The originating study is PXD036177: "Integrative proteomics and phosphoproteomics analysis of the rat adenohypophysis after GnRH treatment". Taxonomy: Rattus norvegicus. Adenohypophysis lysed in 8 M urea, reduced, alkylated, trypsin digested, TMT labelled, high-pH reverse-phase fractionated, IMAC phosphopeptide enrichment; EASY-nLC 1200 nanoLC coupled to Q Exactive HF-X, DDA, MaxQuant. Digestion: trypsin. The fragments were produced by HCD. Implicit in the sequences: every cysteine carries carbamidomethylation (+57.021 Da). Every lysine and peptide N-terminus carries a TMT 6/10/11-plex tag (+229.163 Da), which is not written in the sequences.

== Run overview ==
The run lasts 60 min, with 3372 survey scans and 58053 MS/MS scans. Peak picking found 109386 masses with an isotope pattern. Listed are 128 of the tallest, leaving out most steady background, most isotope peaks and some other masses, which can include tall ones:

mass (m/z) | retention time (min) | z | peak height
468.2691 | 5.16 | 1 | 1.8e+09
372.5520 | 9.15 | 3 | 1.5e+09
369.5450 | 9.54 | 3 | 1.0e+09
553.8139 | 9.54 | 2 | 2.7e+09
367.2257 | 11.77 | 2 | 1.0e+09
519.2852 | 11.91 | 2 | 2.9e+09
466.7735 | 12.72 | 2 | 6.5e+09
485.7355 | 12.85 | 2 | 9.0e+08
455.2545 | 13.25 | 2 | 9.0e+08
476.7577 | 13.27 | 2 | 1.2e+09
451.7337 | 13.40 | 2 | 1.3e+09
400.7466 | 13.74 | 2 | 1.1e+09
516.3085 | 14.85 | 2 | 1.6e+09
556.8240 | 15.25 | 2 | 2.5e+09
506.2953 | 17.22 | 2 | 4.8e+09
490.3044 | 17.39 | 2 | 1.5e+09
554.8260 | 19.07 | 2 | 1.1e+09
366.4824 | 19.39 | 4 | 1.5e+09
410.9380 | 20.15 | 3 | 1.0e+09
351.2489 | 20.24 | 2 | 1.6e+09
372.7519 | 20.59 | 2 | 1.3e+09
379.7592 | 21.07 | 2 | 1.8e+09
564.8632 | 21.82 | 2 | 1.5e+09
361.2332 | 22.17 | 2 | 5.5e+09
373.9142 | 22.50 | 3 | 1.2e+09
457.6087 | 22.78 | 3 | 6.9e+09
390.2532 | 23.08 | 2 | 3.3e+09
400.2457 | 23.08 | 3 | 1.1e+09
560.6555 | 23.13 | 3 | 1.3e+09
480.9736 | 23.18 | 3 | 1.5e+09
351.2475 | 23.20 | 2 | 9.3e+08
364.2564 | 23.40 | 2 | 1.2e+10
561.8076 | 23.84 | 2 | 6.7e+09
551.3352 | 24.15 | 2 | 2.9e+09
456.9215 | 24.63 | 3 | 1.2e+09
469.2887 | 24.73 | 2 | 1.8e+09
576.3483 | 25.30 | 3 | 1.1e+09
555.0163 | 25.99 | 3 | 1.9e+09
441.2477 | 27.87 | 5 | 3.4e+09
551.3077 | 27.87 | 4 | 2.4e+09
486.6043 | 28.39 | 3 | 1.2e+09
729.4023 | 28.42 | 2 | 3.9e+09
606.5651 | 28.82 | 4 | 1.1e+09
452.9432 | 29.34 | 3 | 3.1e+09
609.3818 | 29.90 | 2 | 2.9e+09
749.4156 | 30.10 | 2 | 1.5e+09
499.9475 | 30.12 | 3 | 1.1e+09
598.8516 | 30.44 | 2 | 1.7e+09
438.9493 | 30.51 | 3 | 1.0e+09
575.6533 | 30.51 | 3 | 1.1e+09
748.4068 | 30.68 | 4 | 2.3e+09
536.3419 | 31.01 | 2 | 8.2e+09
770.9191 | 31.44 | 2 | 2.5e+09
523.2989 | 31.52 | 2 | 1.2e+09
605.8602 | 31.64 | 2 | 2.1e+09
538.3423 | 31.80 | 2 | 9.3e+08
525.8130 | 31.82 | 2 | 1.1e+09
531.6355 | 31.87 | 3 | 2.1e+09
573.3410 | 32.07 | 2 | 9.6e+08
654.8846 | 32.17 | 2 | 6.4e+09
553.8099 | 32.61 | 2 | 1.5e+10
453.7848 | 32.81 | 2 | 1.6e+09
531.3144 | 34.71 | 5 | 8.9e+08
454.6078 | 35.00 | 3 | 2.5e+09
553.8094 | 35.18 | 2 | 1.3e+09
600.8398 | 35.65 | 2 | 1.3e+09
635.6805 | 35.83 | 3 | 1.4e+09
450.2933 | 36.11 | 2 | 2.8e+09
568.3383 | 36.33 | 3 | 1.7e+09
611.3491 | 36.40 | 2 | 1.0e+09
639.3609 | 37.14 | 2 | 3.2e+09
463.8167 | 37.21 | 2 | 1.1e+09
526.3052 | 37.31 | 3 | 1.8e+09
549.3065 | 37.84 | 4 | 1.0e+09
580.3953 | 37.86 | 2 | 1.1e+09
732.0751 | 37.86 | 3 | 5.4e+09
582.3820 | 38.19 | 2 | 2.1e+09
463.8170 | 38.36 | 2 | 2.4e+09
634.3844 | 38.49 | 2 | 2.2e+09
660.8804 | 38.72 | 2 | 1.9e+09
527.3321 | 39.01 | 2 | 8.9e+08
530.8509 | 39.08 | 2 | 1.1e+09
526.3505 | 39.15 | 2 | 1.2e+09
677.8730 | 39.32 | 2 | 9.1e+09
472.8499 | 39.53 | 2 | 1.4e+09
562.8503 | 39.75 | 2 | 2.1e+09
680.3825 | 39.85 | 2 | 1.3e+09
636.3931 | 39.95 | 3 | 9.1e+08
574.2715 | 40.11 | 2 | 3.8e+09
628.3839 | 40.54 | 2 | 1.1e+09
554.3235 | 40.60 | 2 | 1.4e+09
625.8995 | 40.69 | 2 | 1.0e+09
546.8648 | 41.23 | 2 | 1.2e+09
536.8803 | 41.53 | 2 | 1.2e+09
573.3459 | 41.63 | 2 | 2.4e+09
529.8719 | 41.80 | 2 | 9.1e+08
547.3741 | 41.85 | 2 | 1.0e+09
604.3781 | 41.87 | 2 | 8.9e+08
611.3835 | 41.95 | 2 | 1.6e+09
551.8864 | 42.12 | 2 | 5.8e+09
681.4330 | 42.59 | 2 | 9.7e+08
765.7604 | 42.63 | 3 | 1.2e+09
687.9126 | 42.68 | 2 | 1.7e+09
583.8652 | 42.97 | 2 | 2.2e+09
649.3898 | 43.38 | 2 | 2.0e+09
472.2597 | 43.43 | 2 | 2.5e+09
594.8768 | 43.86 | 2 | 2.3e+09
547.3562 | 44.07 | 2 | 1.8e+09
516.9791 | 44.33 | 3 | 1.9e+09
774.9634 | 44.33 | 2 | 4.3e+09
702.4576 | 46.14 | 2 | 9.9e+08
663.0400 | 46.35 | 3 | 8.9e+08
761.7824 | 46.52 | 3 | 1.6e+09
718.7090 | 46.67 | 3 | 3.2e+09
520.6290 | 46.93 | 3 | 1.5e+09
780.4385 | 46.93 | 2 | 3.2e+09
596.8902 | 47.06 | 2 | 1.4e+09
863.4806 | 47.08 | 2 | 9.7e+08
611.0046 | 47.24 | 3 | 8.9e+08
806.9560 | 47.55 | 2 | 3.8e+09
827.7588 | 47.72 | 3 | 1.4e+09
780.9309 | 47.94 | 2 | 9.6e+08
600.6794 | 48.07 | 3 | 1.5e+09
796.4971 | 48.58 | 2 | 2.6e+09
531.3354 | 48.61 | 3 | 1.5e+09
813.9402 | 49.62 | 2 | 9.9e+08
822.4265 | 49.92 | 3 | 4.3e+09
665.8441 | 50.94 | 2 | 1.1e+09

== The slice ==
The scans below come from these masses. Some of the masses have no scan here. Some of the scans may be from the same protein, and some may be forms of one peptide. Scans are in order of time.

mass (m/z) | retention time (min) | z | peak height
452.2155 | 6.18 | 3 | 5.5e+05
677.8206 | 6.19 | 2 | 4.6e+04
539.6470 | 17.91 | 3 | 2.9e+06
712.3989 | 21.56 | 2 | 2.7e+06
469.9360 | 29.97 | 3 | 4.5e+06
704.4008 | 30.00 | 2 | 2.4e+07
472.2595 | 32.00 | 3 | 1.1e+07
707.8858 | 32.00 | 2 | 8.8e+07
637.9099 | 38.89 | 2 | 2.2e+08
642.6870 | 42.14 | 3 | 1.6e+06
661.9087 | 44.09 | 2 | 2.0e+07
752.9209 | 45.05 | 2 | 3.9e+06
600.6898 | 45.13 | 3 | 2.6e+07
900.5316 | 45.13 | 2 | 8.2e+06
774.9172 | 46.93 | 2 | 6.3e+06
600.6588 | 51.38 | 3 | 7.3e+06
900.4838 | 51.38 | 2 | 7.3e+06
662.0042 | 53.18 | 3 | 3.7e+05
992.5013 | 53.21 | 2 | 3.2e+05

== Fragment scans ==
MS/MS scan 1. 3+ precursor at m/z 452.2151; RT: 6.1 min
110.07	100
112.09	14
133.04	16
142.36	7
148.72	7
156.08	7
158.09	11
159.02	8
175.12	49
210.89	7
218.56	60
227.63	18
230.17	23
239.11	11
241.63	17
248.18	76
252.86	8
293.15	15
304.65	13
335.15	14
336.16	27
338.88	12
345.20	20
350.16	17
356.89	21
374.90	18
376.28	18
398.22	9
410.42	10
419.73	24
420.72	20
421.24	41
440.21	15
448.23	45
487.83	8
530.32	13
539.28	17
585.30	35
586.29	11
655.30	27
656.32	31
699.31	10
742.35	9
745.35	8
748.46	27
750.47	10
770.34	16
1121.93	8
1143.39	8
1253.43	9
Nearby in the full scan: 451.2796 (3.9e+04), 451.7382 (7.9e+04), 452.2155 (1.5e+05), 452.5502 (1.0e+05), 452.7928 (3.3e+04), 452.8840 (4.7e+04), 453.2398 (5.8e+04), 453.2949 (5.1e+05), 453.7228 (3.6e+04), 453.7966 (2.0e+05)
Assignments:
175.12 → y1+
335.15 → y2+
448.23 → y3+
585.30 → y4+
293.15 → y4++
345.20 → b1+
241.63 → b2++
539.28 → b3+
699.31 → b4+
350.16 → b4++
770.34 → b5+
158.09 → y1-NH3+
742.35 → a5+
110.07 → imm. H
112.09 → imm. R-NH3
133.04 → imm. C(cam)
230.17 → tag ion
Candidates, best first:
#1 DHGCAHICR (99%)

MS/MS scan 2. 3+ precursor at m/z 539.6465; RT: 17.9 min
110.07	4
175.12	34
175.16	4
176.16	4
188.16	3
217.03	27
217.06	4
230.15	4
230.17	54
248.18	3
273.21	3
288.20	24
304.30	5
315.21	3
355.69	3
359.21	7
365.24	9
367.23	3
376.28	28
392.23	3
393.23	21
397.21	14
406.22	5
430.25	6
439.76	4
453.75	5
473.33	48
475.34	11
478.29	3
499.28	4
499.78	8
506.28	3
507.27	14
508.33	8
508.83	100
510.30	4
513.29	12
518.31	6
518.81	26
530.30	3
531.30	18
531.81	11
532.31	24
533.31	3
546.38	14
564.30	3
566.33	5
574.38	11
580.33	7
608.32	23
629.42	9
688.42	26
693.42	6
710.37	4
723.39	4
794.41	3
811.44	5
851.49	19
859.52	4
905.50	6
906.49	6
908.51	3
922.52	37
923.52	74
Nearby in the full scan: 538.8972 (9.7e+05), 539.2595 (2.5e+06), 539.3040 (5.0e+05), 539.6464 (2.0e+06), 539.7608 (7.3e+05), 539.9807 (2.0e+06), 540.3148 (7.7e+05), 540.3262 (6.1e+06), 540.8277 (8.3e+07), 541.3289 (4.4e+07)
Assignments:
376.28 → y1+
475.34 → y2+
546.38 → y3+
693.42 → y4+
367.23 → b1+
566.33 → b3+
710.37 → b5+
355.69 → b5++
811.44 → b6+
406.22 → b6++
629.42 → y4-CH4SO+
397.21 → b6-H2O++
906.49 → b7-H2O+
453.75 → b7-H2O++
518.31 → p-CH4SO+++
110.07 → imm. H
230.17 → tag ion
Candidates, best first:
#1 HAQSGTIM(+15.99)AVK (90%)

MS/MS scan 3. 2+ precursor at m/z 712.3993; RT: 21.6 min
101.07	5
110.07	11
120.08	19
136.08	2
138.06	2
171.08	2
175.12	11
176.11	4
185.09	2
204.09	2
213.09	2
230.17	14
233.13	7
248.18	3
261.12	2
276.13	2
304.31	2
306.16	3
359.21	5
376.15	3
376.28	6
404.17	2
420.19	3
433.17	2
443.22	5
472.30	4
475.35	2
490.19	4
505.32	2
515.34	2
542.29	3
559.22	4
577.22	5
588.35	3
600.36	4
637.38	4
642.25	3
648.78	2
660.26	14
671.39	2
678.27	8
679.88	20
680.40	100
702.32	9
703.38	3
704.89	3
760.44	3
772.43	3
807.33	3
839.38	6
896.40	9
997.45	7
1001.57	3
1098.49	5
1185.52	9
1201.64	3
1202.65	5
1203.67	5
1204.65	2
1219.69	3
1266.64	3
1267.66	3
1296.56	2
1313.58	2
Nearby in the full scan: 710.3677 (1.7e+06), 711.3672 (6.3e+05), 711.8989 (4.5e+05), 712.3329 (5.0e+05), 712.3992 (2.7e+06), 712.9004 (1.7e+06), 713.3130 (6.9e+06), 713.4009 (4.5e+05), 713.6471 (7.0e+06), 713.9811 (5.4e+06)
Assignments:
376.28 → y1+
505.32 → y2+
359.21 → b1+
472.30 → b2+
600.36 → b3+
772.43 → b5+
588.35 → y3-CH4SO+
760.44 → y5-CH4SO+
680.40 → p-CH4SO++
101.07 → imm. Q
230.17 → tag ion
Candidates, best first:
#1 ELQTAM(+15.99)EK (90%)

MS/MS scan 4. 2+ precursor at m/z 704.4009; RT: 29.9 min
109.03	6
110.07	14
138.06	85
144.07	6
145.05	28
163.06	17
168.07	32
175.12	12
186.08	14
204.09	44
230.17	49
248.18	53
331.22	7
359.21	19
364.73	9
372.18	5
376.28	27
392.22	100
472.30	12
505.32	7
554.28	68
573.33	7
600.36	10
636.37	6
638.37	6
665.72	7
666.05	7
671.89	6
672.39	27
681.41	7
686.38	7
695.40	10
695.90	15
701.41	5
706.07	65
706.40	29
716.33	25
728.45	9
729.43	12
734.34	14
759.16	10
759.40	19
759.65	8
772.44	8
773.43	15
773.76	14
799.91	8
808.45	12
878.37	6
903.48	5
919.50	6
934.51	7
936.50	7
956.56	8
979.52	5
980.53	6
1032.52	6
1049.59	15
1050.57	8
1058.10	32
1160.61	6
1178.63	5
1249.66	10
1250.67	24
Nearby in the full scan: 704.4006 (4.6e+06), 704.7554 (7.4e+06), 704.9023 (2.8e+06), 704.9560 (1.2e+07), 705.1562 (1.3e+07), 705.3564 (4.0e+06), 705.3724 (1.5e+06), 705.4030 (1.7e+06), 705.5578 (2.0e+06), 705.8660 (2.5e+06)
Against scan 3, the neutral mass is about 16.00 Da lighter. Shared peaks include that scan's b1+, b2+, b3+, b5+, y1+ and y2+.
Assignments:
376.28 → y1+
505.32 → y2+
636.37 → y3+
808.45 → y5+
936.50 → y6+
1049.59 → y7+
359.21 → b1+
472.30 → b2+
600.36 → b3+
701.41 → b4+
772.44 → b5+
903.48 → b6+
1032.52 → b7+
331.22 → a1+
695.40 → p-H2O++
695.90 → p-NH3++
230.17 → tag ion
Candidates, best first:
#1 ELQTAMEK (99%)

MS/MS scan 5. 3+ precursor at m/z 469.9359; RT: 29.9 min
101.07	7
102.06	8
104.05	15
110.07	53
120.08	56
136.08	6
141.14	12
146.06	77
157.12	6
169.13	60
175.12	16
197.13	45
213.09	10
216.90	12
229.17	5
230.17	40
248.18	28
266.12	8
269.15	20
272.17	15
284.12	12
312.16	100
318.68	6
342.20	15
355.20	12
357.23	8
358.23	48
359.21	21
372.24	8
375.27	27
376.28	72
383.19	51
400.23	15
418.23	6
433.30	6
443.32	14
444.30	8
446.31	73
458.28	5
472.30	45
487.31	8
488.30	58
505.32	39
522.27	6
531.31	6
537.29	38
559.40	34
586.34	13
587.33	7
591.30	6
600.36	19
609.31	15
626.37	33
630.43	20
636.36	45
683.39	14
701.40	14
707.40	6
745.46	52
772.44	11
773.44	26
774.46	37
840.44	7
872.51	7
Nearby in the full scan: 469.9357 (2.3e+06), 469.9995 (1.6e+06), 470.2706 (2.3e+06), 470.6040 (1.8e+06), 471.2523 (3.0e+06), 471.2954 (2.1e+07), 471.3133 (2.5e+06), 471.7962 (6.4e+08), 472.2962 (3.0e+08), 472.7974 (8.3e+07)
Same neutral mass as scan 4, in a different charge state and at about the same time. The peaks in common include scan 4's b1+, b2+, b3+, b4+, b5+, y1+, y2+ and y3+.
Assignments:
376.28 → y1+
505.32 → y2+
636.36 → y3+
318.68 → y3++
707.40 → y4+
359.21 → b1+
472.30 → b2+
600.36 → b3+
701.40 → b4+
772.44 → b5+
487.31 → y2-H2O+
683.39 → b4-H2O+
444.30 → a2+
101.07 → imm. Q
102.06 → imm. E
104.05 → imm. M
230.17 → tag ion
Candidates, best first:
#1 ELQTAMEK (99%)

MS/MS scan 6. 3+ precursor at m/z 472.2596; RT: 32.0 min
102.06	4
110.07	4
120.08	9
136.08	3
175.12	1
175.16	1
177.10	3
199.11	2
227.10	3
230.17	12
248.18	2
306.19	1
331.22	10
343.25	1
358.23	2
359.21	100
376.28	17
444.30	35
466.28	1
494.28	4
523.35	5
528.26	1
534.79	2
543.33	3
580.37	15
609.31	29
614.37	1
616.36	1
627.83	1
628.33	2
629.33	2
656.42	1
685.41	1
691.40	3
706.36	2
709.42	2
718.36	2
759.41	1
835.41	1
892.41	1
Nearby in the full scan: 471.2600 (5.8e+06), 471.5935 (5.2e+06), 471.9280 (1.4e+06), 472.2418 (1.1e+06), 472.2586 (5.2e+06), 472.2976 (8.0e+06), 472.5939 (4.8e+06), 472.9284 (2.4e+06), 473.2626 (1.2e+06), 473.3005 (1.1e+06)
Assignments:
376.28 → y1+
523.35 → y2+
580.37 → y3+
709.42 → y4+
331.22 → b1+
494.28 → b2+
609.31 → b3+
706.36 → b4+
835.41 → b5+
892.41 → b6+
691.40 → y4-H2O+
466.28 → a2+
102.06 → imm. E
120.08 → imm. F
136.08 → imm. Y
230.17 → tag ion
Candidates, best first:
#1 TYDPEGFK (99%)

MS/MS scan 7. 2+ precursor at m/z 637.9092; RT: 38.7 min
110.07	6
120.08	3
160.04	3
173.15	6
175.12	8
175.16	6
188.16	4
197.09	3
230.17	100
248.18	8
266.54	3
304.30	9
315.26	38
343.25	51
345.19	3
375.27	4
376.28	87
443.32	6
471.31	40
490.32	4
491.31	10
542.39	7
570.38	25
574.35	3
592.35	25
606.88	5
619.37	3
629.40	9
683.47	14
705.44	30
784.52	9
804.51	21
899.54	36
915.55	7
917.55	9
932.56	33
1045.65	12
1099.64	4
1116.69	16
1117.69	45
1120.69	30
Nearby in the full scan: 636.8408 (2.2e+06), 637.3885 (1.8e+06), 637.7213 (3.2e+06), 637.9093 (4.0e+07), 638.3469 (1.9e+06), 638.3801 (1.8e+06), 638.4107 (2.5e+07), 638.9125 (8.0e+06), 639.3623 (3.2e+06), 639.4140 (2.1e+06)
Assignments:
376.28 → y1+
491.31 → y2+
592.35 → y3+
705.44 → y4+
804.51 → y5+
932.56 → y6+
343.25 → b1+
471.31 → b2+
570.38 → b3+
683.47 → b4+
784.52 → b5+
899.54 → b6+
315.26 → a1+
443.32 → a2+
542.39 → a3+
629.40 → p-NH3++
230.17 → tag ion
Candidates, best first:
#1 IQVLTDK (70%)
#2 LQVLTDK (25%)

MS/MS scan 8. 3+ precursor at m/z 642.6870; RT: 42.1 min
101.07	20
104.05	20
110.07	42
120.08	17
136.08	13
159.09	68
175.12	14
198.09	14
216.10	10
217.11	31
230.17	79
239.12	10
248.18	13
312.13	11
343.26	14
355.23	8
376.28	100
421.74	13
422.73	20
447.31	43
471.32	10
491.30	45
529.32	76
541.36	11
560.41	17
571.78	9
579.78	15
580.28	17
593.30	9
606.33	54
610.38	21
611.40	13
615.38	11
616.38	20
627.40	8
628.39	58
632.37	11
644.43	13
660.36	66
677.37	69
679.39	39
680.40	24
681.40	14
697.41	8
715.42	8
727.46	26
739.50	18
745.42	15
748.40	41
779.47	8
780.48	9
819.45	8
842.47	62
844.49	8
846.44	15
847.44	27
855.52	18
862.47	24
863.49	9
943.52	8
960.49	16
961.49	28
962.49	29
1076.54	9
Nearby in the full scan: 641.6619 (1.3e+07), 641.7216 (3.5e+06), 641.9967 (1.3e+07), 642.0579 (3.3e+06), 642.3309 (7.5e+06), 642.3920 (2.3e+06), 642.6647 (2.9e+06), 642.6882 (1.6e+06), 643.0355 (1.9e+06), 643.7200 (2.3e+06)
Assignments:
376.28 → y1+
447.31 → y2+
529.32 → b3+
628.39 → b4+
715.42 → b5+
644.43 → y4-NH3+
610.38 → b4-H2O+
697.41 → b5-H2O+
104.05 → imm. M
230.17 → tag ion
Candidates, best first:
#1 AIDVSM(+15.99)MAGGSTLAK (95%)
Probable co-eluting peptide: LGEMWNNTAADDK (3+), giving y2+ 491.30, y3+ 606.33, b4+ 660.36, y4+ 677.37, y5+ 748.40, b5+ 846.44

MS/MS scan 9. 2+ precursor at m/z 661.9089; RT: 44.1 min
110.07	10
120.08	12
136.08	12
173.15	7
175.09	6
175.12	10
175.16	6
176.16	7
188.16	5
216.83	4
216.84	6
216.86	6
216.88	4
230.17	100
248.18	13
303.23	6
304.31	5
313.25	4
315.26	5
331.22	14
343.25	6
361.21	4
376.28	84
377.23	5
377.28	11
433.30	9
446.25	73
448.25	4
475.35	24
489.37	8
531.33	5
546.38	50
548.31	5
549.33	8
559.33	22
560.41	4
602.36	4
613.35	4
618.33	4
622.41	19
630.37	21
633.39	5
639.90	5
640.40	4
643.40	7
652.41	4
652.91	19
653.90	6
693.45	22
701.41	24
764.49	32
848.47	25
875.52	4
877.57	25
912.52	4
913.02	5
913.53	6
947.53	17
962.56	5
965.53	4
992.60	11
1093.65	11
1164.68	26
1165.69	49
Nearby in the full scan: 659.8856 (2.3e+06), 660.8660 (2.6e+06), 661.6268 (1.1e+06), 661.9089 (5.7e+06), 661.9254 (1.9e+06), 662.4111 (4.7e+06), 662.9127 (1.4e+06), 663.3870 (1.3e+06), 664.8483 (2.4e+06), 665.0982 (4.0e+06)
Assignments:
376.28 → y1+
475.35 → y2+
622.41 → y3+
693.45 → y4+
764.49 → y5+
877.57 → y6+
992.60 → y7+
331.22 → b1+
446.25 → b2+
559.33 → b3+
630.37 → b4+
701.41 → b5+
848.47 → b6+
947.53 → b7+
303.23 → a1+
531.33 → a3+
652.91 → p-H2O++
120.08 → imm. F
230.17 → tag ion
Candidates, best first:
#1 TDIAAFVK (99%)

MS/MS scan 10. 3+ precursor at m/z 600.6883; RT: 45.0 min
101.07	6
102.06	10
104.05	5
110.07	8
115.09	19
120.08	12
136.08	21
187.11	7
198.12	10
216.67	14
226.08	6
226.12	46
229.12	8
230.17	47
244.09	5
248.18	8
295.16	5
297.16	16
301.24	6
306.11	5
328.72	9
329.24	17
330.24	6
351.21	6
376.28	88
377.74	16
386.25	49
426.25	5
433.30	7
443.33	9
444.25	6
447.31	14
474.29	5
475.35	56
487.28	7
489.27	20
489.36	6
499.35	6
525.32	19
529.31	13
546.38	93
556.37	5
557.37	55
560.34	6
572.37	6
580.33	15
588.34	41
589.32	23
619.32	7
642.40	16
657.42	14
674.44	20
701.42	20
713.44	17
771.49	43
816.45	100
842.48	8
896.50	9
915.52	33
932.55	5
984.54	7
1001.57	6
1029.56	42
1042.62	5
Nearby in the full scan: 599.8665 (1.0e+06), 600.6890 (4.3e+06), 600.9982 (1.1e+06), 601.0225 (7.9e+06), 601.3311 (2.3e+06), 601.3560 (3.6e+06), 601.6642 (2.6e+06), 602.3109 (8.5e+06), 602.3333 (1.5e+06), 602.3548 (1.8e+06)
Assignments:
376.28 → y1+
475.35 → y2+
546.38 → y3+
674.44 → y4+
771.49 → y5+
386.25 → y5++
329.24 → b1+
489.27 → b2+
588.34 → b3+
701.42 → b4+
816.45 → b5+
915.52 → b6+
1029.56 → b7+
657.42 → y4-NH3+
377.74 → y5-NH3++
301.24 → a1+
560.34 → a3+
1001.57 → a7+
198.12 → int PQ-CO
226.12 → int PQ
229.12 → int LD
297.16 → int PQA
101.07 → imm. Q
230.17 → tag ion
Candidates, best first:
#1 VCVLDVNPQAVK (99%)

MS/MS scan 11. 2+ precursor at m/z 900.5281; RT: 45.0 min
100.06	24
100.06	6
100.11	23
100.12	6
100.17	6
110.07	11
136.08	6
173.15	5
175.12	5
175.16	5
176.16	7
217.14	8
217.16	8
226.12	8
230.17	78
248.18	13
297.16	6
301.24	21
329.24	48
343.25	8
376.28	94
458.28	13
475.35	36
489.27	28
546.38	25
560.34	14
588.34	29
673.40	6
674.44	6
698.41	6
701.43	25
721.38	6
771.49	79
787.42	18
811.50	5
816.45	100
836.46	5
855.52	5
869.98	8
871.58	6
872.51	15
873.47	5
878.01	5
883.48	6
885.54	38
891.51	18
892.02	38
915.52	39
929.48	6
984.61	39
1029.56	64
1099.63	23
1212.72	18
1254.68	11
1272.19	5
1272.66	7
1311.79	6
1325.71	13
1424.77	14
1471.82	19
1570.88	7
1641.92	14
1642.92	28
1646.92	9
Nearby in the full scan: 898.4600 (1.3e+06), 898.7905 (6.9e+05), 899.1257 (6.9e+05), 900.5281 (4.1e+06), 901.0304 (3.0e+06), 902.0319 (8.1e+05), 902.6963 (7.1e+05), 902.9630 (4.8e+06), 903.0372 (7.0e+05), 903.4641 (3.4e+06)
The same neutral mass as scan 10, at another charge and at about the same time. Recurring here: scan 10's b5+, b6+, b7+, y1+, y2+, y3+, y4+ and y5+.
Assignments:
376.28 → y1+
475.35 → y2+
546.38 → y3+
674.44 → y4+
771.49 → y5+
885.54 → y6+
984.61 → y7+
1099.63 → y8+
1212.72 → y9+
1311.79 → y10+
1471.82 → y11+
329.24 → b1+
489.27 → b2+
588.34 → b3+
701.43 → b4+
816.45 → b5+
915.52 → b6+
1029.56 → b7+
1254.68 → b9+
1325.71 → b10+
1424.77 → b11+
301.24 → a1+
560.34 → a3+
892.02 → p-NH3++
226.12 → int PQ
297.16 → int PQA
230.17 → tag ion
Candidates, best first:
#1 VCVLDVNPQAVK (99%)

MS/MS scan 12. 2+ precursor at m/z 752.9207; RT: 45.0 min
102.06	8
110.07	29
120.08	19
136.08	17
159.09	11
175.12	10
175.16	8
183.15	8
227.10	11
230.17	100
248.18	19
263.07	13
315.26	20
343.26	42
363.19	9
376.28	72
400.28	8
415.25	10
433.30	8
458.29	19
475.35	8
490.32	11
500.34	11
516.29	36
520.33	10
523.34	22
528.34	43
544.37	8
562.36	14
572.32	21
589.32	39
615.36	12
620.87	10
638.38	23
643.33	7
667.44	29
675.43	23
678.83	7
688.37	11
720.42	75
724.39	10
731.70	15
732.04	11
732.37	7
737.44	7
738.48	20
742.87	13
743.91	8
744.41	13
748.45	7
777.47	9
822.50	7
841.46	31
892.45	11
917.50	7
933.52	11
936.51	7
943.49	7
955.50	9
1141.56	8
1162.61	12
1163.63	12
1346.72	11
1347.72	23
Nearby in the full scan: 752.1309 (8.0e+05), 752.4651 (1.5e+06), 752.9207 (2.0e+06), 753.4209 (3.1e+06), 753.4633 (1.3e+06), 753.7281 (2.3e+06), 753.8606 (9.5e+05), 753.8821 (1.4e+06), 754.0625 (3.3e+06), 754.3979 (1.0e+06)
Assignments:
376.28 → y1+
562.36 → y2+
933.52 → y5+
343.26 → b1+
400.28 → b2+
572.32 → b4+
943.49 → b7+
315.26 → a1+
743.91 → p-H2O++
744.41 → p-NH3++
159.09 → imm. W
230.17 → tag ion
Candidates, best first:
#1 IGGDQGWWK (98%)

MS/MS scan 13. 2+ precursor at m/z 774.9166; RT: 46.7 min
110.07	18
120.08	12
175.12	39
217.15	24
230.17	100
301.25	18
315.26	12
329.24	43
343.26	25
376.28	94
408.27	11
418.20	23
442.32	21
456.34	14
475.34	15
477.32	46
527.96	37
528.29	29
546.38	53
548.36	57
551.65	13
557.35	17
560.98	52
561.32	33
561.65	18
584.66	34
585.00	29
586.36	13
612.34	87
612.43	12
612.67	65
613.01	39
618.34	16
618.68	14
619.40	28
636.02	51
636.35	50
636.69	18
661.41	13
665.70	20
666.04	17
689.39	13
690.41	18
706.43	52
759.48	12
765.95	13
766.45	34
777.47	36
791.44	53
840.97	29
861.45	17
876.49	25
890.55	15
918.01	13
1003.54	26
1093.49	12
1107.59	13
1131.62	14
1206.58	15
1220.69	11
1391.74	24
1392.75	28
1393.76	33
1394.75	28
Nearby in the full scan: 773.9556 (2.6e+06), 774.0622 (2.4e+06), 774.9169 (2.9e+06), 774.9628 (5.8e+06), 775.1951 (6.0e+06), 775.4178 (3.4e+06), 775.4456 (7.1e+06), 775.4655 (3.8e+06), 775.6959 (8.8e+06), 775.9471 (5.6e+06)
Assignments:
175.12 → y1+
418.20 → y3+
1093.49 → y9+
1206.58 → y10+
343.26 → b1+
456.34 → b2+
612.43 → b4+
1131.62 → b8+
315.26 → a1+
120.08 → imm. F
230.17 → tag ion
Candidates, best first:
#1 LLGVFEQN(+0.98)QDR (60%)

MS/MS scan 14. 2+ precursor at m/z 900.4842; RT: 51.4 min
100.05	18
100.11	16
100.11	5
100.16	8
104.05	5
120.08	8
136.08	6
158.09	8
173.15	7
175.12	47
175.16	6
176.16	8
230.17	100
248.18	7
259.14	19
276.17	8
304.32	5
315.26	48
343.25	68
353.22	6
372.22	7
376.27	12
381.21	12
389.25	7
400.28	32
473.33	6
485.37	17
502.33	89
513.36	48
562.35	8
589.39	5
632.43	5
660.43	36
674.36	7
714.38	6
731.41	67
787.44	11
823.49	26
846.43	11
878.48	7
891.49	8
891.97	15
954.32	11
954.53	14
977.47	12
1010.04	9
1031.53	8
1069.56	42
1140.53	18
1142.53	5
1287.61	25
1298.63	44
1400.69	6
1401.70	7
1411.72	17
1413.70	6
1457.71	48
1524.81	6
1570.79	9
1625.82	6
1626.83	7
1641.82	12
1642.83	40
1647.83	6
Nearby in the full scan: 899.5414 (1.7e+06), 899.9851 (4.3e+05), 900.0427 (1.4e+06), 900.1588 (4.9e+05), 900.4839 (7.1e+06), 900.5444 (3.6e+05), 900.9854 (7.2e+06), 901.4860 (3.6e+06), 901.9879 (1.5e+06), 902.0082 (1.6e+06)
Assignments:
175.12 → y1+
276.17 → y2+
389.25 → y3+
502.33 → y4+
731.41 → y6+
846.43 → y7+
977.47 → y8+
1140.53 → y9+
1287.61 → y10+
1400.69 → y11+
1457.71 → y12+
343.25 → b1+
400.28 → b2+
513.36 → b3+
660.43 → b4+
823.49 → b5+
954.53 → b6+
1069.56 → b7+
1298.63 → b9+
1411.72 → b10+
1524.81 → b11+
158.09 → y1-NH3+
259.14 → y2-NH3+
372.22 → y3-NH3+
714.38 → y6-NH3+
315.26 → a1+
485.37 → a3+
632.43 → a4+
891.97 → p-NH3++
104.05 → imm. M
120.08 → imm. F
136.08 → imm. Y
230.17 → tag ion
1401.70 → y11+ isotope
Candidates, best first:
#1 IGLFYMDNDLITR (99%)

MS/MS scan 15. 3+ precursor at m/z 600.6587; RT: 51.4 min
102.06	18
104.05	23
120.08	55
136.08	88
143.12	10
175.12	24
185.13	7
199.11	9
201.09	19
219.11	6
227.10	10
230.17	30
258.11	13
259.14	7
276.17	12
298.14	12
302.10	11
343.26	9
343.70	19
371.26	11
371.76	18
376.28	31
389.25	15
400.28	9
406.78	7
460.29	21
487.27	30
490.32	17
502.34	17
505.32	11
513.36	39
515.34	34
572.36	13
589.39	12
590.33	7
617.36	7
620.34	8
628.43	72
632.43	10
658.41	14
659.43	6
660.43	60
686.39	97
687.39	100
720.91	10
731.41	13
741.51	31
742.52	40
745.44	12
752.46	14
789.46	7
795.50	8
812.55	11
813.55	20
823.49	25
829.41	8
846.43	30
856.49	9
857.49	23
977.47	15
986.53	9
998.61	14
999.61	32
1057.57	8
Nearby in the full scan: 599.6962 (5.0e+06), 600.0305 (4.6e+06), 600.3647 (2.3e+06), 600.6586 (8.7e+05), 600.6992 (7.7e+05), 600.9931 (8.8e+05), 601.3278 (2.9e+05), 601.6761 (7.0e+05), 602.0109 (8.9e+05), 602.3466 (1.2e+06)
Same neutral mass as scan 14, in a different charge state and at about the same time. The peaks in common include scan 14's b5+, y1+, y2+, y3+, y4+, y6+, y7+ and y8+.
Assignments:
175.12 → y1+
276.17 → y2+
389.25 → y3+
502.34 → y4+
617.36 → y5+
731.41 → y6+
846.43 → y7+
977.47 → y8+
343.26 → b1+
400.28 → b2+
513.36 → b3+
660.43 → b4+
823.49 → b5+
259.14 → y2-NH3+
829.41 → y7-NH3+
632.43 → a4+
795.50 → a5+
104.05 → imm. M
120.08 → imm. F
136.08 → imm. Y
230.17 → tag ion
Candidates, best first:
#1 IGLFYMDNDLITR (99%)
Probable co-eluting peptide: TIAIIAEGIPEALTR (3+), giving y4+ 460.29, b3+ 515.34, b4+ 628.43, y6+ 686.39, b5+ 741.51, b6+ 812.55, y8+ 856.49, b8+ 998.61

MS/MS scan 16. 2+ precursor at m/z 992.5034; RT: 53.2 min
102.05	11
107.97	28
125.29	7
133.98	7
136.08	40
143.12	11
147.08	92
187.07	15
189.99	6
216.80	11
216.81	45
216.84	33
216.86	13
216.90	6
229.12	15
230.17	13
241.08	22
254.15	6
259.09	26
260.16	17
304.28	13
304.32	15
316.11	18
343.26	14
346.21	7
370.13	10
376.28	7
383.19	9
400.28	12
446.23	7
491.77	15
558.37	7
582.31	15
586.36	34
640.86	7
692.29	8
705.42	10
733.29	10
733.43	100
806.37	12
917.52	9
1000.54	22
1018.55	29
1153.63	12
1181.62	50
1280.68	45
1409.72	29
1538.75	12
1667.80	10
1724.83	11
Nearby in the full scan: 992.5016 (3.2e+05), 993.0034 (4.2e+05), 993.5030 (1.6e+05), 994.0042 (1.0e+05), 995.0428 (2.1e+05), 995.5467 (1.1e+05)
Assignments:
147.08 → y1+
260.16 → y2+
446.23 → y4+
343.26 → b1+
400.28 → b2+
586.36 → b3+
733.43 → b4+
917.52 → b6+
1018.55 → b7+
1181.62 → b8+
1280.68 → b9+
1409.72 → b10+
1538.75 → b11+
1667.80 → b12+
1724.83 → b13+
1000.54 → b7-H2O+
558.37 → a3+
1153.63 → a8+
187.07 → int EG
229.12 → int VE
241.08 → int EE-H2O
259.09 → int EE
316.11 → int EEG
102.05 → imm. E
136.08 → imm. Y
230.17 → tag ion
Candidates, best first:
#1 IGWFPSTYVEEEGIQ (99%)

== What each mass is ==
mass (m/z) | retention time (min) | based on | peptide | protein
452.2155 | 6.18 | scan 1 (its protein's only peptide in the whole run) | DHGCAHICR | Scube1 (rests on one peptide)
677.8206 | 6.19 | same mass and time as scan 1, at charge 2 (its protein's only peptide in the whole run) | DHGCAHICR | Scube1 (rests on one peptide)
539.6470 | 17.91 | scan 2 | HAQSGTIM(+15.99)AVK | Map2k3
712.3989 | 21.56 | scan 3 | ELQTAM(+15.99)EK | Mpp2
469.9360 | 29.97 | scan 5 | ELQTAMEK | Mpp2
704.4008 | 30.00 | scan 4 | ELQTAMEK | Mpp2
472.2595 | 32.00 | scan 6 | TYDPEGFK | Nudt11
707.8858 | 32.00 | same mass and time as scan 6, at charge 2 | TYDPEGFK | Nudt11
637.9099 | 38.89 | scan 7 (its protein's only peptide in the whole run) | IQVLTDK (I or L uncertain) | Luc7l3 (rests on one peptide)
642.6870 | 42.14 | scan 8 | AIDVSM(+15.99)MAGGSTLAK | Vav2
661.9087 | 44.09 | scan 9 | TDIAAFVK | Map2k3
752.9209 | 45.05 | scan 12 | IGGDQGWWK | Vav2
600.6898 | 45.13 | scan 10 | VCVLDVNPQAVK | Mpp2
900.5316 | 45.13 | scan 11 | VCVLDVNPQAVK | Mpp2
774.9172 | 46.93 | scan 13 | LLGVFEQN(+0.98)QDR (uncertain) | Nudt11, if the peptide is right
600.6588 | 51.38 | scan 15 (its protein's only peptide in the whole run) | IGLFYMDNDLITR | Psmd6 (rests on one peptide)
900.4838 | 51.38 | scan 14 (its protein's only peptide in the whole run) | IGLFYMDNDLITR | Psmd6 (rests on one peptide)
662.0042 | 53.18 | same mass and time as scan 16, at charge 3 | IGWFPSTYVEEEGIQ | Vav2
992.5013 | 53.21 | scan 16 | IGWFPSTYVEEEGIQ | Vav2

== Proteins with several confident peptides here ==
- Scans 2 and 9: 2 peptides of mitogen-activated protein kinase kinase (Map2k3, F7EXM7). These scans cover residues 170-180 and 420-427 of its 434 residues.
- Scans 3, 4, 5, 10 and 11: 2 peptides of MAGUK p55 subfamily member 2 (Mpp2, D3ZAA9). These scans cover residues 443-454 and 531-538 of its 552 residues.
- Scans 8, 12 and 16: 3 peptides of Vav guanine nucleotide exchange factor 2 (Vav2, A0ABK0LN59). These scans cover residues 257-271, 849-857 and 864-878 of its 878 residues.